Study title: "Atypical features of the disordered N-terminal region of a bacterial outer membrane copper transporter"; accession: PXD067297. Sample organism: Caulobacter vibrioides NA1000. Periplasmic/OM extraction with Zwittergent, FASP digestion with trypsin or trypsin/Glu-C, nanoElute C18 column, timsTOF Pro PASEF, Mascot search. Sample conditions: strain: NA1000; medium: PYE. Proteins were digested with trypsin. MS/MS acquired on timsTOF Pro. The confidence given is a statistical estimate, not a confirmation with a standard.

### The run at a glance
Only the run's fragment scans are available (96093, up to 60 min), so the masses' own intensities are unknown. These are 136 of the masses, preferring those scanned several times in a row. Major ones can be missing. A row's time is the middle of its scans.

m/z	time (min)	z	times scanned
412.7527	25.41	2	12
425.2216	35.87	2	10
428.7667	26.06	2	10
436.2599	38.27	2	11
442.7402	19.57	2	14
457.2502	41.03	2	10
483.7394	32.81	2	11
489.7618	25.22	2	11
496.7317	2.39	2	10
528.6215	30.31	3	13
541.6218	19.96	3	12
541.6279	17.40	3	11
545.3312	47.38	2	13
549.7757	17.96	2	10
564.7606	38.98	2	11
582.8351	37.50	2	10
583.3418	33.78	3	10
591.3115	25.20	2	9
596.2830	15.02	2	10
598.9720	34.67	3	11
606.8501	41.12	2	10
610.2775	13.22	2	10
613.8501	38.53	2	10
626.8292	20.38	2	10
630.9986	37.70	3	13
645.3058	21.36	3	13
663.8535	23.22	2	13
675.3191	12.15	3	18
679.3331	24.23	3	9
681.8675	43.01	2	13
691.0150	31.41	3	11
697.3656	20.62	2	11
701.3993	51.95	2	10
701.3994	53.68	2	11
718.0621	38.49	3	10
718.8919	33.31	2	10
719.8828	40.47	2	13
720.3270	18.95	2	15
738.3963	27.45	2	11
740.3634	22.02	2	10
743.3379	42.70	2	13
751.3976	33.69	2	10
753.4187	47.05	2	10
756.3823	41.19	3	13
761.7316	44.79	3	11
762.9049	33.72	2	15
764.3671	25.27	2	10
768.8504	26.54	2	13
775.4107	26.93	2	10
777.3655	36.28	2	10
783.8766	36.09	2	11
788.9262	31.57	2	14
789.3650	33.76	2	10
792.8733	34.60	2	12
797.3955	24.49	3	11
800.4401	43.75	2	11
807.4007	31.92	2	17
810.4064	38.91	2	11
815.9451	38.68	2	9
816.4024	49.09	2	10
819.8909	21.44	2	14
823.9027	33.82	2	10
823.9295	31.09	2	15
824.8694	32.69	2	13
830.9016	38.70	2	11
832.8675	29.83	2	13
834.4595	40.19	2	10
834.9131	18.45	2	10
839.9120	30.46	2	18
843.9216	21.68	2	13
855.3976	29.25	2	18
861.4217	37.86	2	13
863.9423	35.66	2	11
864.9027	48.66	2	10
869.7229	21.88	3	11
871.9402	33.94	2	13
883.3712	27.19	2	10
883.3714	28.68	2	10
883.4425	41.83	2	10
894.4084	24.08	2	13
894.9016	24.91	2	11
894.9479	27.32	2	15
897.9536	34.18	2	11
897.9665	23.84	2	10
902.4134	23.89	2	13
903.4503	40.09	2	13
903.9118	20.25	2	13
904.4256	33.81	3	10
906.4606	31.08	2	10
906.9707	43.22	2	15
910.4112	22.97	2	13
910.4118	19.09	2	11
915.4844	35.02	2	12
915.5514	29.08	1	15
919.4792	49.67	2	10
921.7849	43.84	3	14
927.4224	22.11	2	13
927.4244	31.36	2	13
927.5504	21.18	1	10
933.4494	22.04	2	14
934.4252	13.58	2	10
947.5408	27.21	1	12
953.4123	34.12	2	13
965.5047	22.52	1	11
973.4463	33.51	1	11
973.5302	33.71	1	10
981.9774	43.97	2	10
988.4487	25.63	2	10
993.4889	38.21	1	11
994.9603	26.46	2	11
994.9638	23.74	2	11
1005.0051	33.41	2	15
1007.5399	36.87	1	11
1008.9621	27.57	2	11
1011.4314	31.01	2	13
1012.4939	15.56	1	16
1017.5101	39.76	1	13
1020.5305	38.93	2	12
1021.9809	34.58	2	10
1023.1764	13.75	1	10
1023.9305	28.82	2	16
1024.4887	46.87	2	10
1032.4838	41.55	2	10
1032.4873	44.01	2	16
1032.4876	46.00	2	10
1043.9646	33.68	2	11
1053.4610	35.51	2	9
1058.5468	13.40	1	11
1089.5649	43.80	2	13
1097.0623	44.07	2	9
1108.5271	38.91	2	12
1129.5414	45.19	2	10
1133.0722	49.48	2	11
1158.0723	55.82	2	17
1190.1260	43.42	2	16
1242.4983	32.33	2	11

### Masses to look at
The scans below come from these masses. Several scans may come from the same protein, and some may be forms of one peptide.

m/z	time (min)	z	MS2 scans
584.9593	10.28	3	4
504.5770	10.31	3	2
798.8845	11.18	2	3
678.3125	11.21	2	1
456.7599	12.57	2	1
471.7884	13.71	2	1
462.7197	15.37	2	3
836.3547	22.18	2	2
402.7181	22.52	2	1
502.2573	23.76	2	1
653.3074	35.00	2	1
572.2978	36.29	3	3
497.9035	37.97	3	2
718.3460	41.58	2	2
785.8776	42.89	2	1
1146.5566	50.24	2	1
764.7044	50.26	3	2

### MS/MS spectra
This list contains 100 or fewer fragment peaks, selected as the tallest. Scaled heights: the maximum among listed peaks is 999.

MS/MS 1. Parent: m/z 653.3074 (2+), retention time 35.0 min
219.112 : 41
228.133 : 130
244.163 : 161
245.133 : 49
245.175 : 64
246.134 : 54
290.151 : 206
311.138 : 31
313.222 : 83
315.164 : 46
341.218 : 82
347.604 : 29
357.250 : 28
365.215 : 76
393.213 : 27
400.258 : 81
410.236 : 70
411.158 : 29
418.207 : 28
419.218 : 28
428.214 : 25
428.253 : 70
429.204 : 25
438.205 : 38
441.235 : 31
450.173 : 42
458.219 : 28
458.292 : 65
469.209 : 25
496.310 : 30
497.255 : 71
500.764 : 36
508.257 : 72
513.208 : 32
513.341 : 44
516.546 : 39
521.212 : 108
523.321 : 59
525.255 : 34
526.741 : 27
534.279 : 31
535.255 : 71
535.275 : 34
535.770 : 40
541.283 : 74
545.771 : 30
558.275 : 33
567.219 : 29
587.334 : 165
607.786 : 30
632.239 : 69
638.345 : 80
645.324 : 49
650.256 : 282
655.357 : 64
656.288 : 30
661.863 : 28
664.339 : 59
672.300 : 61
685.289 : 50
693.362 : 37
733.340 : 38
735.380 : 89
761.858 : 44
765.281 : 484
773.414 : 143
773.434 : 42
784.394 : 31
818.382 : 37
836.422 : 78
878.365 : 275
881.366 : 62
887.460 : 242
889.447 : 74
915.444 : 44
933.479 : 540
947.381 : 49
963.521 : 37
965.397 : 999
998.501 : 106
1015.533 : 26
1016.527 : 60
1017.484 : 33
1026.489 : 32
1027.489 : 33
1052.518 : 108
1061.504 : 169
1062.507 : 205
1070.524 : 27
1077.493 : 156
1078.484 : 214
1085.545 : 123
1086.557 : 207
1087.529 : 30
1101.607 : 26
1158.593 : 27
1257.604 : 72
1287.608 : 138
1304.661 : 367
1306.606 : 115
Possible identities:
- GGLLSLDEAC[+57.0215]DR - 0.99
From: CtrA inhibitory protein SciP (sciP, A0A0H3C507)
Annotated peaks:
* 450.173 = y3 +C[+57.0215]DR
* 521.212 = y4 +A
* 650.256 = y5 +E
* 765.281 = y6 +D
* 878.365 = y7 +L
* 965.397 = y8 +S
* 1078.484 = y9 +L
* 228.133 = b3 +GGL
* 341.218 = b4 +L
* 428.253 = b5 +S
* 632.239 = y5-H2O
* 947.381 = y8-H2O
* 410.236 = b5-H2O
* 523.321 = b6-H2O
* 638.345 = b7-H2O
* 313.222 = a4

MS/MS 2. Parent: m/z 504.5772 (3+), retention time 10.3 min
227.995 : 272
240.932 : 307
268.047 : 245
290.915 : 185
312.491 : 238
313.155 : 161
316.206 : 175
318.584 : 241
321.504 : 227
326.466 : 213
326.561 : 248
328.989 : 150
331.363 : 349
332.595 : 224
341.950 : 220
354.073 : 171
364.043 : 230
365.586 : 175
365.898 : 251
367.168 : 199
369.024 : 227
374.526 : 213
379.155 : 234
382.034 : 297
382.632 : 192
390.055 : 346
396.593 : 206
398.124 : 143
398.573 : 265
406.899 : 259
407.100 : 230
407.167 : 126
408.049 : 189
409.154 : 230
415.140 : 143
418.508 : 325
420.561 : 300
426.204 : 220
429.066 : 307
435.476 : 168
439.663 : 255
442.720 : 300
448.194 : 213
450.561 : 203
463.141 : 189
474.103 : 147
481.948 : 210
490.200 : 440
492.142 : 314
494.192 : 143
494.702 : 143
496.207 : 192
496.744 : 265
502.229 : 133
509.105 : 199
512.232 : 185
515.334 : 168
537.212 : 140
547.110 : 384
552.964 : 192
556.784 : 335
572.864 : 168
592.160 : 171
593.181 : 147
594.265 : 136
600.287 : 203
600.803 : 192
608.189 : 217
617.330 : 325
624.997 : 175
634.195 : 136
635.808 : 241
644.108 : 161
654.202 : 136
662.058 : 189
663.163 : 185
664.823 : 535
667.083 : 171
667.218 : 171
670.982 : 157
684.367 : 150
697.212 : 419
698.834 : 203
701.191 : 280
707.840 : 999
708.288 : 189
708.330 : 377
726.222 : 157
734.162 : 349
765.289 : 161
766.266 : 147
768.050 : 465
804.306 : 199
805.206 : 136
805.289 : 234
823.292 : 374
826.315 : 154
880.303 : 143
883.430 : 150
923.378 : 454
Possible identities: unidentified

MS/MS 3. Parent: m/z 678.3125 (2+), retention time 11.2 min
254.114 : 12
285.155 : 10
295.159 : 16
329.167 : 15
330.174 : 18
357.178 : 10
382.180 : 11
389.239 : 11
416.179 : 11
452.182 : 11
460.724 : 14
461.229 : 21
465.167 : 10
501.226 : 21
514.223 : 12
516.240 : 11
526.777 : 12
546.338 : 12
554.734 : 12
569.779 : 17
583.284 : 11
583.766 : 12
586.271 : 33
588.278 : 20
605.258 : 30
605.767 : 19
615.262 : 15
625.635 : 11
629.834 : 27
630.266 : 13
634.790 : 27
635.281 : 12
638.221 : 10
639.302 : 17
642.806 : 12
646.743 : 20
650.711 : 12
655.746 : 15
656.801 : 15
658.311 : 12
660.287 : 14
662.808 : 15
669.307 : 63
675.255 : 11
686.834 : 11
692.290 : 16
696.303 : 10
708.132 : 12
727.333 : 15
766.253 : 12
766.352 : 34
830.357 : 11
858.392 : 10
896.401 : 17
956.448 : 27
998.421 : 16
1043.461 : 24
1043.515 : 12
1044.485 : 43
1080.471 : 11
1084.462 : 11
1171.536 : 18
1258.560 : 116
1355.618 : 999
Possible identities:
- PSGASTGAHEANEK - 0.99
From: Enolase (eno, B8GW68)
Annotated peaks:
* 461.229 = y4
* 727.333 = y6 +HE
* 956.448 = y9 +TGA
* 1043.461 = y10 +S
* 1171.536 = y12 +GA
* 586.271 = y12^2+
* 1258.560 = y13 +S
* 501.226 = b6
* 766.352 = b9 +GAH
* 1080.471 = b12 +EAN
* 605.258 = b13^2+ +E
* 669.307 = precursor-H2O^2+
* 1355.618 = precursor

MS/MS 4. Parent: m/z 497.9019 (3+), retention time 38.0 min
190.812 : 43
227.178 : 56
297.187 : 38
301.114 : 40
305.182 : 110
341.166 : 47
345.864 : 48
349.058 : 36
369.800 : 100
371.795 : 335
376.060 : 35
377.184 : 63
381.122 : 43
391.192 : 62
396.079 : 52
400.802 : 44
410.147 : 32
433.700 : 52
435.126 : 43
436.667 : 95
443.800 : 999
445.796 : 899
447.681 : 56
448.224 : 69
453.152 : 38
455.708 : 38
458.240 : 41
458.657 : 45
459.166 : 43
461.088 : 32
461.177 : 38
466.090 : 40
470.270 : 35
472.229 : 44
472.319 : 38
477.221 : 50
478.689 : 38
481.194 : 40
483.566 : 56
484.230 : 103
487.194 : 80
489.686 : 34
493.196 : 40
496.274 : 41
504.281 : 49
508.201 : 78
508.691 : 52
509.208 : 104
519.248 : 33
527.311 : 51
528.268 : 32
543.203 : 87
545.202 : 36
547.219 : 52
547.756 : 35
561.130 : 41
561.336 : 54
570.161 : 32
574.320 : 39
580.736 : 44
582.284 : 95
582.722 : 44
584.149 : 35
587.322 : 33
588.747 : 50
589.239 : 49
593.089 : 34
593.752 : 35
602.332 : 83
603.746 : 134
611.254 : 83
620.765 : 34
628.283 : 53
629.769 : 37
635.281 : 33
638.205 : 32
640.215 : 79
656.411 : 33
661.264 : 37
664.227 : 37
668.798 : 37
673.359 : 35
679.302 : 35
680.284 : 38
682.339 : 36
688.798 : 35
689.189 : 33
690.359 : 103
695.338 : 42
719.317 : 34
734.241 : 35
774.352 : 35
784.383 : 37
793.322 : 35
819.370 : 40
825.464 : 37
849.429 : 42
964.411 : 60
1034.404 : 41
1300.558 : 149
Possible identities: unidentified

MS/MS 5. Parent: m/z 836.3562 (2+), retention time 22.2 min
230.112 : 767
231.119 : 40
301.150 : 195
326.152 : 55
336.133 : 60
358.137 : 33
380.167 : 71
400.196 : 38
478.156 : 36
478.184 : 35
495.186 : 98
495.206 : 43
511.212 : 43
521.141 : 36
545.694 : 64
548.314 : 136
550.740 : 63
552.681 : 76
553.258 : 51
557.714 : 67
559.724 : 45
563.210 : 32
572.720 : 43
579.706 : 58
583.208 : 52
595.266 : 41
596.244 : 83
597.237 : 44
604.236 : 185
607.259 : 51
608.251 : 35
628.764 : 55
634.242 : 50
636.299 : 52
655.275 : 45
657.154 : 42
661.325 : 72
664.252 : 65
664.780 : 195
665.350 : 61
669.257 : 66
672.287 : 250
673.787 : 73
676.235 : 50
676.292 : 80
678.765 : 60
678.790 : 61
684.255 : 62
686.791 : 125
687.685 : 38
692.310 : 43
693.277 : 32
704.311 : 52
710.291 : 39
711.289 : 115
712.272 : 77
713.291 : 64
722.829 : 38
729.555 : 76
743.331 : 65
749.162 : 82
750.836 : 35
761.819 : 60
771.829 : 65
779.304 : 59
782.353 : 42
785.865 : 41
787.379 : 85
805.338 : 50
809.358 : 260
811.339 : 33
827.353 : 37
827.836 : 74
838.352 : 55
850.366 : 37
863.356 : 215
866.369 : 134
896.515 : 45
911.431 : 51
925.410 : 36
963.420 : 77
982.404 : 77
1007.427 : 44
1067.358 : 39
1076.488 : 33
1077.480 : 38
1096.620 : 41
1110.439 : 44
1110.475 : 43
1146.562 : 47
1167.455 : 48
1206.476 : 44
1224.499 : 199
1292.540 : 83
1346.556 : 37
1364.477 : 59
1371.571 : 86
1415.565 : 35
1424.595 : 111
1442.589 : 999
Possible identities:
- DAGHNTNVGDEGGFAPN - 0.99
From: Enolase (eno, B8GW68)
Annotated peaks:
* 230.112 = y2 +PN
* 301.150 = y3 +A
* 863.356 = y9
* 743.331 = y15^2+
* 495.186 = b5
* 596.244 = b6 +T
* 710.291 = b7 +N
* 809.358 = b8 +V
* 866.369 = b9 +G
* 1110.439 = b11 +DE
* 1167.455 = b12 +G
* 1224.499 = b13 +G
* 1371.571 = b14 +F
* 1442.589 = b15 +A
* 1206.476 = b13-H2O
* 604.236 = b13-NH3^2+
* 1424.595 = b15-H2O
* 713.291 = b15-NH3^2+
* 761.819 = b16-NH3^2+
* 827.353 = precursor-H2O^2+
* 827.836 = precursor-NH3^2+
* 380.167 = internal-AGHN

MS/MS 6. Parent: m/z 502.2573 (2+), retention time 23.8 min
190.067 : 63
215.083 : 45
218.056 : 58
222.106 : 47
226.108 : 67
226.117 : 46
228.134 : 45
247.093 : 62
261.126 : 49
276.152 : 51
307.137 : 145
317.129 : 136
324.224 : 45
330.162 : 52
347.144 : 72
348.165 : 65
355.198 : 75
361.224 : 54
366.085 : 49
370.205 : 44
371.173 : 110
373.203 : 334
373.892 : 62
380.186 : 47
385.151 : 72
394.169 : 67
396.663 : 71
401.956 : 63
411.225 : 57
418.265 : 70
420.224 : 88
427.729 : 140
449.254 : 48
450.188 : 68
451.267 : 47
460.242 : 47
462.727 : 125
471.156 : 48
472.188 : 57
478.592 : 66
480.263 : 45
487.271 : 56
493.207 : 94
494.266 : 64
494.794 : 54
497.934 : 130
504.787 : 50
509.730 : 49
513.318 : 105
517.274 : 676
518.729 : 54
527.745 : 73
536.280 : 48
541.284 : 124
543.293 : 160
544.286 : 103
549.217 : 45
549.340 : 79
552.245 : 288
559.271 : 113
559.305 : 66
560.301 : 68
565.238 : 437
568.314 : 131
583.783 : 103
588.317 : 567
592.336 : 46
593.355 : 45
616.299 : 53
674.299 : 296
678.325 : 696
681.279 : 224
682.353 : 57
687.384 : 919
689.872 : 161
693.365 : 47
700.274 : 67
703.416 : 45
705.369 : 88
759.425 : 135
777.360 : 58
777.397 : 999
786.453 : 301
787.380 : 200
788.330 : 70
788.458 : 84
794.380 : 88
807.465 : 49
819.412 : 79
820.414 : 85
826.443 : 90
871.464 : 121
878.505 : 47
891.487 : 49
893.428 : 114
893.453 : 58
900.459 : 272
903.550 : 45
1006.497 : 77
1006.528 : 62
Possible identities:
- GC[+57.0215]VVAPLC[+57.0215]K - 0.99
From: SN-glycerol-3-phosphate transport ATP-binding protein (CCNA_01592, A0A0H3C8C3)
Annotated peaks:
* 307.137 = y2 +C[+57.0215]K
* 420.224 = y3 +L
* 517.274 = y4 +P
* 588.317 = y5 +A
* 687.384 = y6 +V
* 786.453 = y7 +V
* 218.056 = b2 +GC[+57.0215]
* 317.129 = b3 +V
* 190.067 = a2
* 371.173 = internal-PLC[+57.0215]
Further peaks fit a co-eluting peptide: KIVIEHLDADPEK/3 at m/z 502.94, with y2 276.152, y3 373.203, y5 559.271, y6 674.299, y7 787.380

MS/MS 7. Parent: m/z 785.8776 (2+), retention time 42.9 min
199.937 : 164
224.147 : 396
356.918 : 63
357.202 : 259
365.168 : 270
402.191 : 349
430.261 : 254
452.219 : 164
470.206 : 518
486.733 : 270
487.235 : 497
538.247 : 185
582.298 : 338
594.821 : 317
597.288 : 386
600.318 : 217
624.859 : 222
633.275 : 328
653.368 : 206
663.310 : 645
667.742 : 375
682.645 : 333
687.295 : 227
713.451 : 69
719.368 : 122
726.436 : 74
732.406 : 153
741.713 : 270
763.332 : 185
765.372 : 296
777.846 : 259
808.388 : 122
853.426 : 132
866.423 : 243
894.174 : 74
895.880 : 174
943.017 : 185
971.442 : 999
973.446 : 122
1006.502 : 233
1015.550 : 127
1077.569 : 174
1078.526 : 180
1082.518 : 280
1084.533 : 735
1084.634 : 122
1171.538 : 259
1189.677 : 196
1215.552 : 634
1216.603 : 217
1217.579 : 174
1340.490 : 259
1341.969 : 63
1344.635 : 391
Possible identities:
- NLQMLYDFSGGPTK - 0.90
From: SN-glycerol-3-phosphate transport ATP-binding protein (CCNA_01592, A0A0H3C8C3)
Annotated peaks:
* 808.388 = y8
* 971.442 = y9 +Y
* 1084.533 = y10 +L
* 487.235 = b4
* 600.318 = b5 +L
* 663.310 = y12-H2O^2+
* 470.206 = b4-NH3
* 582.298 = b5-H2O

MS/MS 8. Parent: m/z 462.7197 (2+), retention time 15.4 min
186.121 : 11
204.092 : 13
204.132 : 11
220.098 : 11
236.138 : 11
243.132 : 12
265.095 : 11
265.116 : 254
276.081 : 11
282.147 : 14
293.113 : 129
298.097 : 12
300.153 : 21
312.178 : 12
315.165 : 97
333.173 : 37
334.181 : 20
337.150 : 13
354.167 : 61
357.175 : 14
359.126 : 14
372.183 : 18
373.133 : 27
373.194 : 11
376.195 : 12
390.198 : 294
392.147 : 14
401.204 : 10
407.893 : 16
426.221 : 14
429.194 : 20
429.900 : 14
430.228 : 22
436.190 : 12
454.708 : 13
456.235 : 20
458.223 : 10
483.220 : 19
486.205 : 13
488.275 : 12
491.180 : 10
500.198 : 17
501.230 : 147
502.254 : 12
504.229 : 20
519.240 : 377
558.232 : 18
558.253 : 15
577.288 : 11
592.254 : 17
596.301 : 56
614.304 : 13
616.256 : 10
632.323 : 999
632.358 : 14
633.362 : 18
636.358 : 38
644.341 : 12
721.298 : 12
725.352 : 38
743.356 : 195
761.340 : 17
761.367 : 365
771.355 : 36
Possible identities:
- YELEGEGK - 0.99
From: Enolase (eno, B8GW68)
Annotated peaks:
* 204.132 = y2 +GK
* 333.173 = y3 +E
* 390.198 = y4 +G
* 519.240 = y5 +E
* 632.323 = y6 +L
* 761.367 = y7 +E
* 293.113 = b2 +YE
* 592.254 = b5 +LEG
* 721.298 = b6 +E
* 315.165 = y3-H2O
* 372.183 = y4-H2O
* 501.230 = y5-H2O
* 614.304 = y6-H2O
* 743.356 = y7-H2O
* 265.116 = a2
* 243.132 = internal-EL
* 300.153 = internal-LEG
* 373.133 = internal-EGEG
* 429.194 = internal-ELEG

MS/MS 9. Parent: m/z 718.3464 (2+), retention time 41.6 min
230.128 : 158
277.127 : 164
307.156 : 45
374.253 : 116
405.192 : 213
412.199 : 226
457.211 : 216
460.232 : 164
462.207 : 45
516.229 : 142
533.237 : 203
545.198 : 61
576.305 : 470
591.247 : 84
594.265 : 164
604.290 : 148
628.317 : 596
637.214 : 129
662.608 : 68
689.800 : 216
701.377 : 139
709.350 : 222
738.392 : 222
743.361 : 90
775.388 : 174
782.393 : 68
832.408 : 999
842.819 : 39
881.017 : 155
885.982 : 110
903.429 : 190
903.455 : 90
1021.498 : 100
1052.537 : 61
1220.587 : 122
Possible identities: unknown

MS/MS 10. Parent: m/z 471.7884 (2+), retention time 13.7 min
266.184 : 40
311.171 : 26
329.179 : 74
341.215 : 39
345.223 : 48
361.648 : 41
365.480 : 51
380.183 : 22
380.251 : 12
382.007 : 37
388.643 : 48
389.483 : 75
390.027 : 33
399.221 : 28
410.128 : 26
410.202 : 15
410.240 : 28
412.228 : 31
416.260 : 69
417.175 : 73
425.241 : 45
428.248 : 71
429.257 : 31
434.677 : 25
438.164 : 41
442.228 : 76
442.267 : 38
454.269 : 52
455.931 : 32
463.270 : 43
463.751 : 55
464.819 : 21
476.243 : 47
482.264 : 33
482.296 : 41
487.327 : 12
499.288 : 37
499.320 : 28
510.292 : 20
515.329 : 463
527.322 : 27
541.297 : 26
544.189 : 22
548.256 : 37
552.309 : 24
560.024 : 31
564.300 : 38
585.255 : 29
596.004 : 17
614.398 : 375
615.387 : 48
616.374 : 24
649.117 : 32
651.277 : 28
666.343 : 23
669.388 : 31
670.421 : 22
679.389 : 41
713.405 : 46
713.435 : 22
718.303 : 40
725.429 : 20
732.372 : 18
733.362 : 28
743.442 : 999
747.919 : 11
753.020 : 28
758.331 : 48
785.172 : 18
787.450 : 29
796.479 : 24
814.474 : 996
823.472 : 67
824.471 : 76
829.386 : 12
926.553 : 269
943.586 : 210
Possible identities:
- KAEVVAAVR - 0.99
From: CtrA inhibitory protein SciP (sciP, A0A0H3C507)
Annotated peaks:
* 345.223 = y3 +AVR
* 416.260 = y4 +A
* 515.329 = y5 +V
* 614.398 = y6 +V
* 743.442 = y7 +E
* 814.474 = y8 +A
* 329.179 = b3 +KAE
* 428.248 = b4 +V
* 527.322 = b5 +V
* 669.388 = b7 +AA
* 725.429 = y7-H2O
* 796.479 = y8-H2O
* 311.171 = b3-H2O
* 410.240 = b4-H2O
* 510.292 = b5-NH3
* 499.320 = a5
* 463.270 = precursor-NH3^2+
* 341.215 = internal-VVAA
* 399.221 = internal-AEVV

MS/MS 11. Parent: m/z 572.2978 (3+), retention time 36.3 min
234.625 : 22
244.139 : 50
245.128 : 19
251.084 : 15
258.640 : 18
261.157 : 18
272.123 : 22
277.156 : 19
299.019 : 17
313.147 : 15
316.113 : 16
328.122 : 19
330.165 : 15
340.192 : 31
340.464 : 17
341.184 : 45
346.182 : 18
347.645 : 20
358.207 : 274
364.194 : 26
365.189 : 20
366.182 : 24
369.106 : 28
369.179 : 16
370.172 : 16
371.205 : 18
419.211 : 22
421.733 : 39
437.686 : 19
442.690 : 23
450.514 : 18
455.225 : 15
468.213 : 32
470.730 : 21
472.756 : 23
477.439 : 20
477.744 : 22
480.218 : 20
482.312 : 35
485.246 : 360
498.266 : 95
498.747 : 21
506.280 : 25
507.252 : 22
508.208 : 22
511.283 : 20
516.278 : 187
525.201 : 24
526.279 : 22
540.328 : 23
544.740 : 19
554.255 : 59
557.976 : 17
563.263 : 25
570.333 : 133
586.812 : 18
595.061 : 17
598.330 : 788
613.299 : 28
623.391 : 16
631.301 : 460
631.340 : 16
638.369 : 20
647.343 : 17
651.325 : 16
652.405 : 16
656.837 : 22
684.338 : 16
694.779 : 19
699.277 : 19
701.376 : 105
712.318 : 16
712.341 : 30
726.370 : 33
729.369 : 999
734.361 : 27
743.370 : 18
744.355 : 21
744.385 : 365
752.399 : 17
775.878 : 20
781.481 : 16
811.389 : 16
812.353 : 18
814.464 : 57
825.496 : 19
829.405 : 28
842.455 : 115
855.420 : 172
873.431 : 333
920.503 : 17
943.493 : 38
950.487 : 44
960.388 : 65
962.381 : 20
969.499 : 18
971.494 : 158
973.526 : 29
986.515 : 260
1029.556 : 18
Possible identities:
- RVDNLMIELDGTPNK - 0.99
From: Enolase (eno, B8GW68)
Annotated peaks:
* 261.157 = y2 +NK
* 358.207 = y3 +P
* 516.278 = y5 +GT
* 258.640 = y5^2+
* 631.301 = y6 +D
* 744.385 = y7 +L
* 873.431 = y8 +E
* 986.515 = y9 +I
* 371.205 = b3 +RVD
* 485.246 = b4 +N
* 598.330 = b5 +L
* 729.369 = b6 +M
* 365.189 = b6^2+
* 842.455 = b7 +I
* 421.733 = b7^2+
* 971.494 = b8 +E
* 341.184 = y3-NH3
* 498.266 = y5-H2O
* 613.299 = y6-H2O
* 726.370 = y7-H2O
* 855.420 = y8-H2O
* 969.499 = y9-NH3
* 468.213 = b4-NH3
* 712.341 = b6-NH3
* 477.744 = b8-NH3^2+
* 775.878 = b14-H2O^2+
* 570.333 = a5
* 701.376 = a6
* 814.464 = a7
* 370.172 = internal-GTPN

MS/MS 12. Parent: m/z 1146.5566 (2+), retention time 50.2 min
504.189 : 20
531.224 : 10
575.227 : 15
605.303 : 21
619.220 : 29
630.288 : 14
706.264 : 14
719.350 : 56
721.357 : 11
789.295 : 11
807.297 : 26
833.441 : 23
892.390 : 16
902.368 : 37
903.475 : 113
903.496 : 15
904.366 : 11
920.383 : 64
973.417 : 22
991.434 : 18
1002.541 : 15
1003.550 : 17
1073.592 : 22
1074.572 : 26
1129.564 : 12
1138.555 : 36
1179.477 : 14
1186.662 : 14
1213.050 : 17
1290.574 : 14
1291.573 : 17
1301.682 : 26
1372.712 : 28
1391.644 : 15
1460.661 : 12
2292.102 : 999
Possible identities:
- SGETEDSTIADLAVALNC[+57.0215]GQIK - 0.99
From: Enolase (eno, B8GW68)
Annotated peaks:
* 605.303 = y5
* 719.350 = y6 +N
* 903.475 = y8 +AL
* 1002.541 = y9 +V
* 1073.592 = y10 +A
* 1186.662 = y11 +L
* 1301.682 = y12 +D
* 1372.712 = y13 +A
* 504.189 = b5
* 619.220 = b6 +D
* 706.264 = b7 +S
* 807.297 = b8 +T
* 920.383 = b9 +I
* 991.434 = b10 +A
* 1290.574 = b13 +DLA
* 1460.661 = b15 +VA
* 789.295 = b8-H2O
* 902.368 = b9-H2O
* 973.417 = b10-H2O
* 892.390 = a9
* 2292.102 = precursor
* 1003.550 = y9 isotope
* 1291.573 = b13 isotope

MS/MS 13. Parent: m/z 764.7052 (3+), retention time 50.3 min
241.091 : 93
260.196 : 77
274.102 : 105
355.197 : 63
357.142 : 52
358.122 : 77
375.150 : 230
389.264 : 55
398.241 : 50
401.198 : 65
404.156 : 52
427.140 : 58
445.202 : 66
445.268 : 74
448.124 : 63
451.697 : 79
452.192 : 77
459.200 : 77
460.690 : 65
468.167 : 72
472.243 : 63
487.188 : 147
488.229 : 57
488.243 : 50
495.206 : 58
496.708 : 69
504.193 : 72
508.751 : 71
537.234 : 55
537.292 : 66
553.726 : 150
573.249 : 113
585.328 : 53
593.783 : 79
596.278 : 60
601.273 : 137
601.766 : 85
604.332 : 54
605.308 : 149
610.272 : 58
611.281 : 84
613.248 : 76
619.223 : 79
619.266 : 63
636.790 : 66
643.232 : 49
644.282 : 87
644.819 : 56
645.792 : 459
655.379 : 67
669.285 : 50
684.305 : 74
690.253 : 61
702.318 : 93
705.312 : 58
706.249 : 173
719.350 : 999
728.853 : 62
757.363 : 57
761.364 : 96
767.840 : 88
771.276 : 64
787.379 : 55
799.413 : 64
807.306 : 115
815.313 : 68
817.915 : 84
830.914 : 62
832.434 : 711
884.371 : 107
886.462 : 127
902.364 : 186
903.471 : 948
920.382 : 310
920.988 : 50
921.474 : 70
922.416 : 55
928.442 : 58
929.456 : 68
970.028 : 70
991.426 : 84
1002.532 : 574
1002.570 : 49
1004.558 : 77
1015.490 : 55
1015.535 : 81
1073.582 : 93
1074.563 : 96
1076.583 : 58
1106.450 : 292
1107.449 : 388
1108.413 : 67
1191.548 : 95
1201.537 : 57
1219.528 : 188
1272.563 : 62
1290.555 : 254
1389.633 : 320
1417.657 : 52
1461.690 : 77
The same neutral mass as scan 12, in a different charge state and at about the same time. Shared peaks include that scan's b9, b10, b13, y5, y6, y8, y9 and y10.
Possible identities:
- SGETEDSTIADLAVALNC[+57.0215]GQIK - 0.99
From: Enolase (eno, B8GW68)
Annotated peaks:
* 260.196 = y2 +IK
* 445.268 = y4 +GQ
* 605.308 = y5 +C[+57.0215]
* 719.350 = y6 +N
* 832.434 = y7 +L
* 903.471 = y8 +A
* 1002.532 = y9 +V
* 1073.582 = y10 +A
* 537.292 = y10^2+
* 274.102 = b3 +SGE
* 375.150 = b4 +T
* 504.193 = b5 +E
* 619.223 = b6 +D
* 706.249 = b7 +S
* 807.306 = b8 +T
* 920.382 = b9 +I
* 991.426 = b10 +A
* 1106.450 = b11 +D
* 1219.528 = b12 +L
* 1290.555 = b13 +A
* 1389.633 = b14 +V
* 702.318 = y6-NH3
* 585.328 = y11-NH3^2+
* 357.142 = b4-H2O
* 902.364 = b9-H2O
* 1201.537 = b12-H2O
* 1272.563 = b13-H2O
* 398.241 = internal-VALN
* 459.200 = internal-ALNC[+57.0215]
* 1107.449 = b11 isotope

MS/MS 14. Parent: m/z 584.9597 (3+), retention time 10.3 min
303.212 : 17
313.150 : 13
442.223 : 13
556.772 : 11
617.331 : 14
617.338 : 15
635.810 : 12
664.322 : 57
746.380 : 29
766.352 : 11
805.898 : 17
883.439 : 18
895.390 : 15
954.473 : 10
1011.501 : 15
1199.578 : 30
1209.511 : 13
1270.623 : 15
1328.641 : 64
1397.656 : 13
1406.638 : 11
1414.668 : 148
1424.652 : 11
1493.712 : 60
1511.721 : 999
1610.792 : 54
Possible identities:
- AAVPSGASTGAHEANEKR - 0.99
From: Enolase (eno, B8GW68)
Annotated peaks:
* 303.212 = y2 +KR
* 617.338 = y5 +ANE
* 746.380 = y6 +E
* 883.439 = y7 +H
* 442.223 = y7^2+
* 954.473 = y8 +A
* 1011.501 = y9 +G
* 556.772 = y10^2+ +T
* 1199.578 = y11 +S
* 1270.623 = y12 +A
* 635.810 = y12^2+
* 664.322 = y13^2+ +G
* 1414.668 = y14 +S
* 1511.721 = y15 +P
* 1610.792 = y16 +V
* 805.898 = y16^2+
* 1493.712 = y15-H2O
* 313.150 = internal-PSGA

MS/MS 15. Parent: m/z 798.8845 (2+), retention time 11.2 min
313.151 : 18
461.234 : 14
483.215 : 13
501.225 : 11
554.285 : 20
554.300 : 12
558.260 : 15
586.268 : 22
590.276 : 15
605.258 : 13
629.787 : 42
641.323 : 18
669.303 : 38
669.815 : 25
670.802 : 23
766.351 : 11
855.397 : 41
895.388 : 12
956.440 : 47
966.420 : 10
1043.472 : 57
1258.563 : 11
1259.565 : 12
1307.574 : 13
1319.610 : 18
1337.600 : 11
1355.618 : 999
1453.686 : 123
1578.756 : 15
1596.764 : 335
Relative to scan 14, the neutral mass is about 156.10 Da lighter. Moved by the same mass, divided by the ion's charge: that scan's y5 to 461.234 (y4 here), y6 to 590.276 (y5 here), y9 to 855.397 (y8 here), y11 to 1043.472 (y10 here), y13^2+ to 586.268 (y12^2+ here).
Possible identities:
- AAVPSGASTGAHEANEK - 0.99
From: Enolase (eno, B8GW68)
Annotated peaks:
* 461.234 = y4
* 590.276 = y5 +E
* 855.397 = y8 +GAH
* 956.440 = y9 +T
* 1043.472 = y10 +S
* 586.268 = y12^2+ +GA
* 1258.563 = y13 +S
* 629.787 = y13^2+
* 1355.618 = y14 +P
* 641.323 = b8
* 1337.600 = y14-H2O
* 669.303 = y14-H2O^2+
* 1596.764 = precursor
* 313.151 = internal-PSGA
* 1259.565 = y13 isotope

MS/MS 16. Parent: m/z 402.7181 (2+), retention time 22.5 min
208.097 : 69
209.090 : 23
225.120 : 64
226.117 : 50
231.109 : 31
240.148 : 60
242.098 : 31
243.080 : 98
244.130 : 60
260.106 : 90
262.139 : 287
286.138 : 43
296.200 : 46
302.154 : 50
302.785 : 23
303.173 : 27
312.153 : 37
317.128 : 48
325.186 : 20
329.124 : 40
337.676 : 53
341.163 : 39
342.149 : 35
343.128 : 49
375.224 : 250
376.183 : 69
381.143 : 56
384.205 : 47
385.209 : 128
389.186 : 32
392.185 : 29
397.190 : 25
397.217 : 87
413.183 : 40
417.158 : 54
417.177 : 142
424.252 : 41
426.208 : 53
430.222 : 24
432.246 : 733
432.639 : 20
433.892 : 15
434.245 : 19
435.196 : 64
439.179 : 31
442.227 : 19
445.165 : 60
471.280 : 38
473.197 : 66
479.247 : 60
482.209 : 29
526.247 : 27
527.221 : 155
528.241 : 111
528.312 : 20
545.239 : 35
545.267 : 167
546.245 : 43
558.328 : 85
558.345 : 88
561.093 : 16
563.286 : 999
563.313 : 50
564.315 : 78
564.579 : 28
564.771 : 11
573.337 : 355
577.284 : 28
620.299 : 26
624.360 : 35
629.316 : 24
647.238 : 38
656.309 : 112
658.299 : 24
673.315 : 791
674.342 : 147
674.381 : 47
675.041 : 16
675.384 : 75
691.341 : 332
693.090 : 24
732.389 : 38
Possible identities:
- LQMGLDK - 0.98
From: Enolase (eno, B8GW68)
Annotated peaks:
* 262.139 = y2 +DK
* 375.224 = y3 +L
* 432.246 = y4 +G
* 563.286 = y5 +M
* 691.341 = y6 +Q
* 244.130 = y2-H2O
* 545.267 = y5-H2O
* 225.120 = b2-NH3
* 413.183 = b4-NH3
* 286.138 = internal-GLD
* 302.154 = internal-MGL
* 317.128 = internal-QMG
* 417.177 = internal-MGLD

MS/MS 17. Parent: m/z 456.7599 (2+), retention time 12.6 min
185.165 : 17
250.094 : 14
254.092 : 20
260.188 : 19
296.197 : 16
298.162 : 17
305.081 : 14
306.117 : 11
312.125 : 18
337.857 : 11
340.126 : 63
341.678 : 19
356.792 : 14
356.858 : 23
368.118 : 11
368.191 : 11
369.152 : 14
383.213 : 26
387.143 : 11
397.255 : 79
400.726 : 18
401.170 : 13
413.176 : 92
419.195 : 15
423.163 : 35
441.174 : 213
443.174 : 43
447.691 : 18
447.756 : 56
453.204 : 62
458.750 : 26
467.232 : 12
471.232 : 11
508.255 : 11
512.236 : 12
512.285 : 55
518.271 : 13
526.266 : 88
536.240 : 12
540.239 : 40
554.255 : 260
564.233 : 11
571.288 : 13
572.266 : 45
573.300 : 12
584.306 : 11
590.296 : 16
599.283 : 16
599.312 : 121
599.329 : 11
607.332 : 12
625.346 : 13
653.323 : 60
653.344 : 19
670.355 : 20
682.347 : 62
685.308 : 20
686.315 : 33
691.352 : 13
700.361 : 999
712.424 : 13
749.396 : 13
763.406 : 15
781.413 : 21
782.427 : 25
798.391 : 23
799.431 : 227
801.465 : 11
Possible identities:
- LVTSDHIK - 0.99
From: SN-glycerol-3-phosphate transport ATP-binding protein (CCNA_01592, A0A0H3C8C3)
Annotated peaks:
* 397.255 = y3 +HIK
* 512.285 = y4 +D
* 599.312 = y5 +S
* 700.361 = y6 +T
* 799.431 = y7 +V
* 653.323 = b6
* 682.347 = y6-H2O
* 341.678 = y6-H2O^2+
* 781.413 = y7-H2O
* 296.197 = b3-H2O
* 185.165 = a2
* 447.756 = precursor-H2O^2+
* 340.126 = internal-SDH
* 441.174 = internal-TSDH

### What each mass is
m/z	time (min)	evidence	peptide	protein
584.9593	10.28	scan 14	AAVPSGASTGAHEANEKR	eno
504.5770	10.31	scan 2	unlabelled	-
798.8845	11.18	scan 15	AAVPSGASTGAHEANEK	eno
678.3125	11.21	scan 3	PSGASTGAHEANEK	eno
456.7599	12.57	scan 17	LVTSDHIK	SN-glycerol-3-phosphate transport ATP-binding protein (A0A0H3C8C3)
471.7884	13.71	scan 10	KAEVVAAVR	sciP
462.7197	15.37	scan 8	YELEGEGK	eno
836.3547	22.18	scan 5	DAGHNTNVGDEGGFAPN	eno
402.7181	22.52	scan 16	LQMGLDK	eno
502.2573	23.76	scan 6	GC[+57.0215]VVAPLC[+57.0215]K	SN-glycerol-3-phosphate transport ATP-binding protein (A0A0H3C8C3)
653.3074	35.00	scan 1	GGLLSLDEAC[+57.0215]DR	sciP
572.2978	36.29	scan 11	RVDNLMIELDGTPNK	eno
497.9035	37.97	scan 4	unlabelled	-
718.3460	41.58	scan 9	unlabelled	-
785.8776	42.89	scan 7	NLQMLYDFSGGPTK	SN-glycerol-3-phosphate transport ATP-binding protein (A0A0H3C8C3)
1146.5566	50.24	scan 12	SGETEDSTIADLAVALNC[+57.0215]GQIK	eno
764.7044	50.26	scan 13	SGETEDSTIADLAVALNC[+57.0215]GQIK	eno

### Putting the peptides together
- Scans 1 and 10: 2 peptides of CtrA inhibitory protein SciP (sciP, A0A0H3C507). These scans cover residues 41-61 of its 93 residues.
- Scans 3, 5, 8, 11, 12, 13, 14, 15 and 16: 8 peptides of Enolase (eno, B8GW68). These scans cover residues 35-52, 89-103, 195-211, 254-261, 322-328 and 367-388 of its 426 residues.
- Scans 6, 7 and 17: 3 peptides of SN-glycerol-3-phosphate transport ATP-binding protein (CCNA_01592, A0A0H3C8C3). These scans cover residues 53-60, 82-95 and 126-134 of its 142 residues.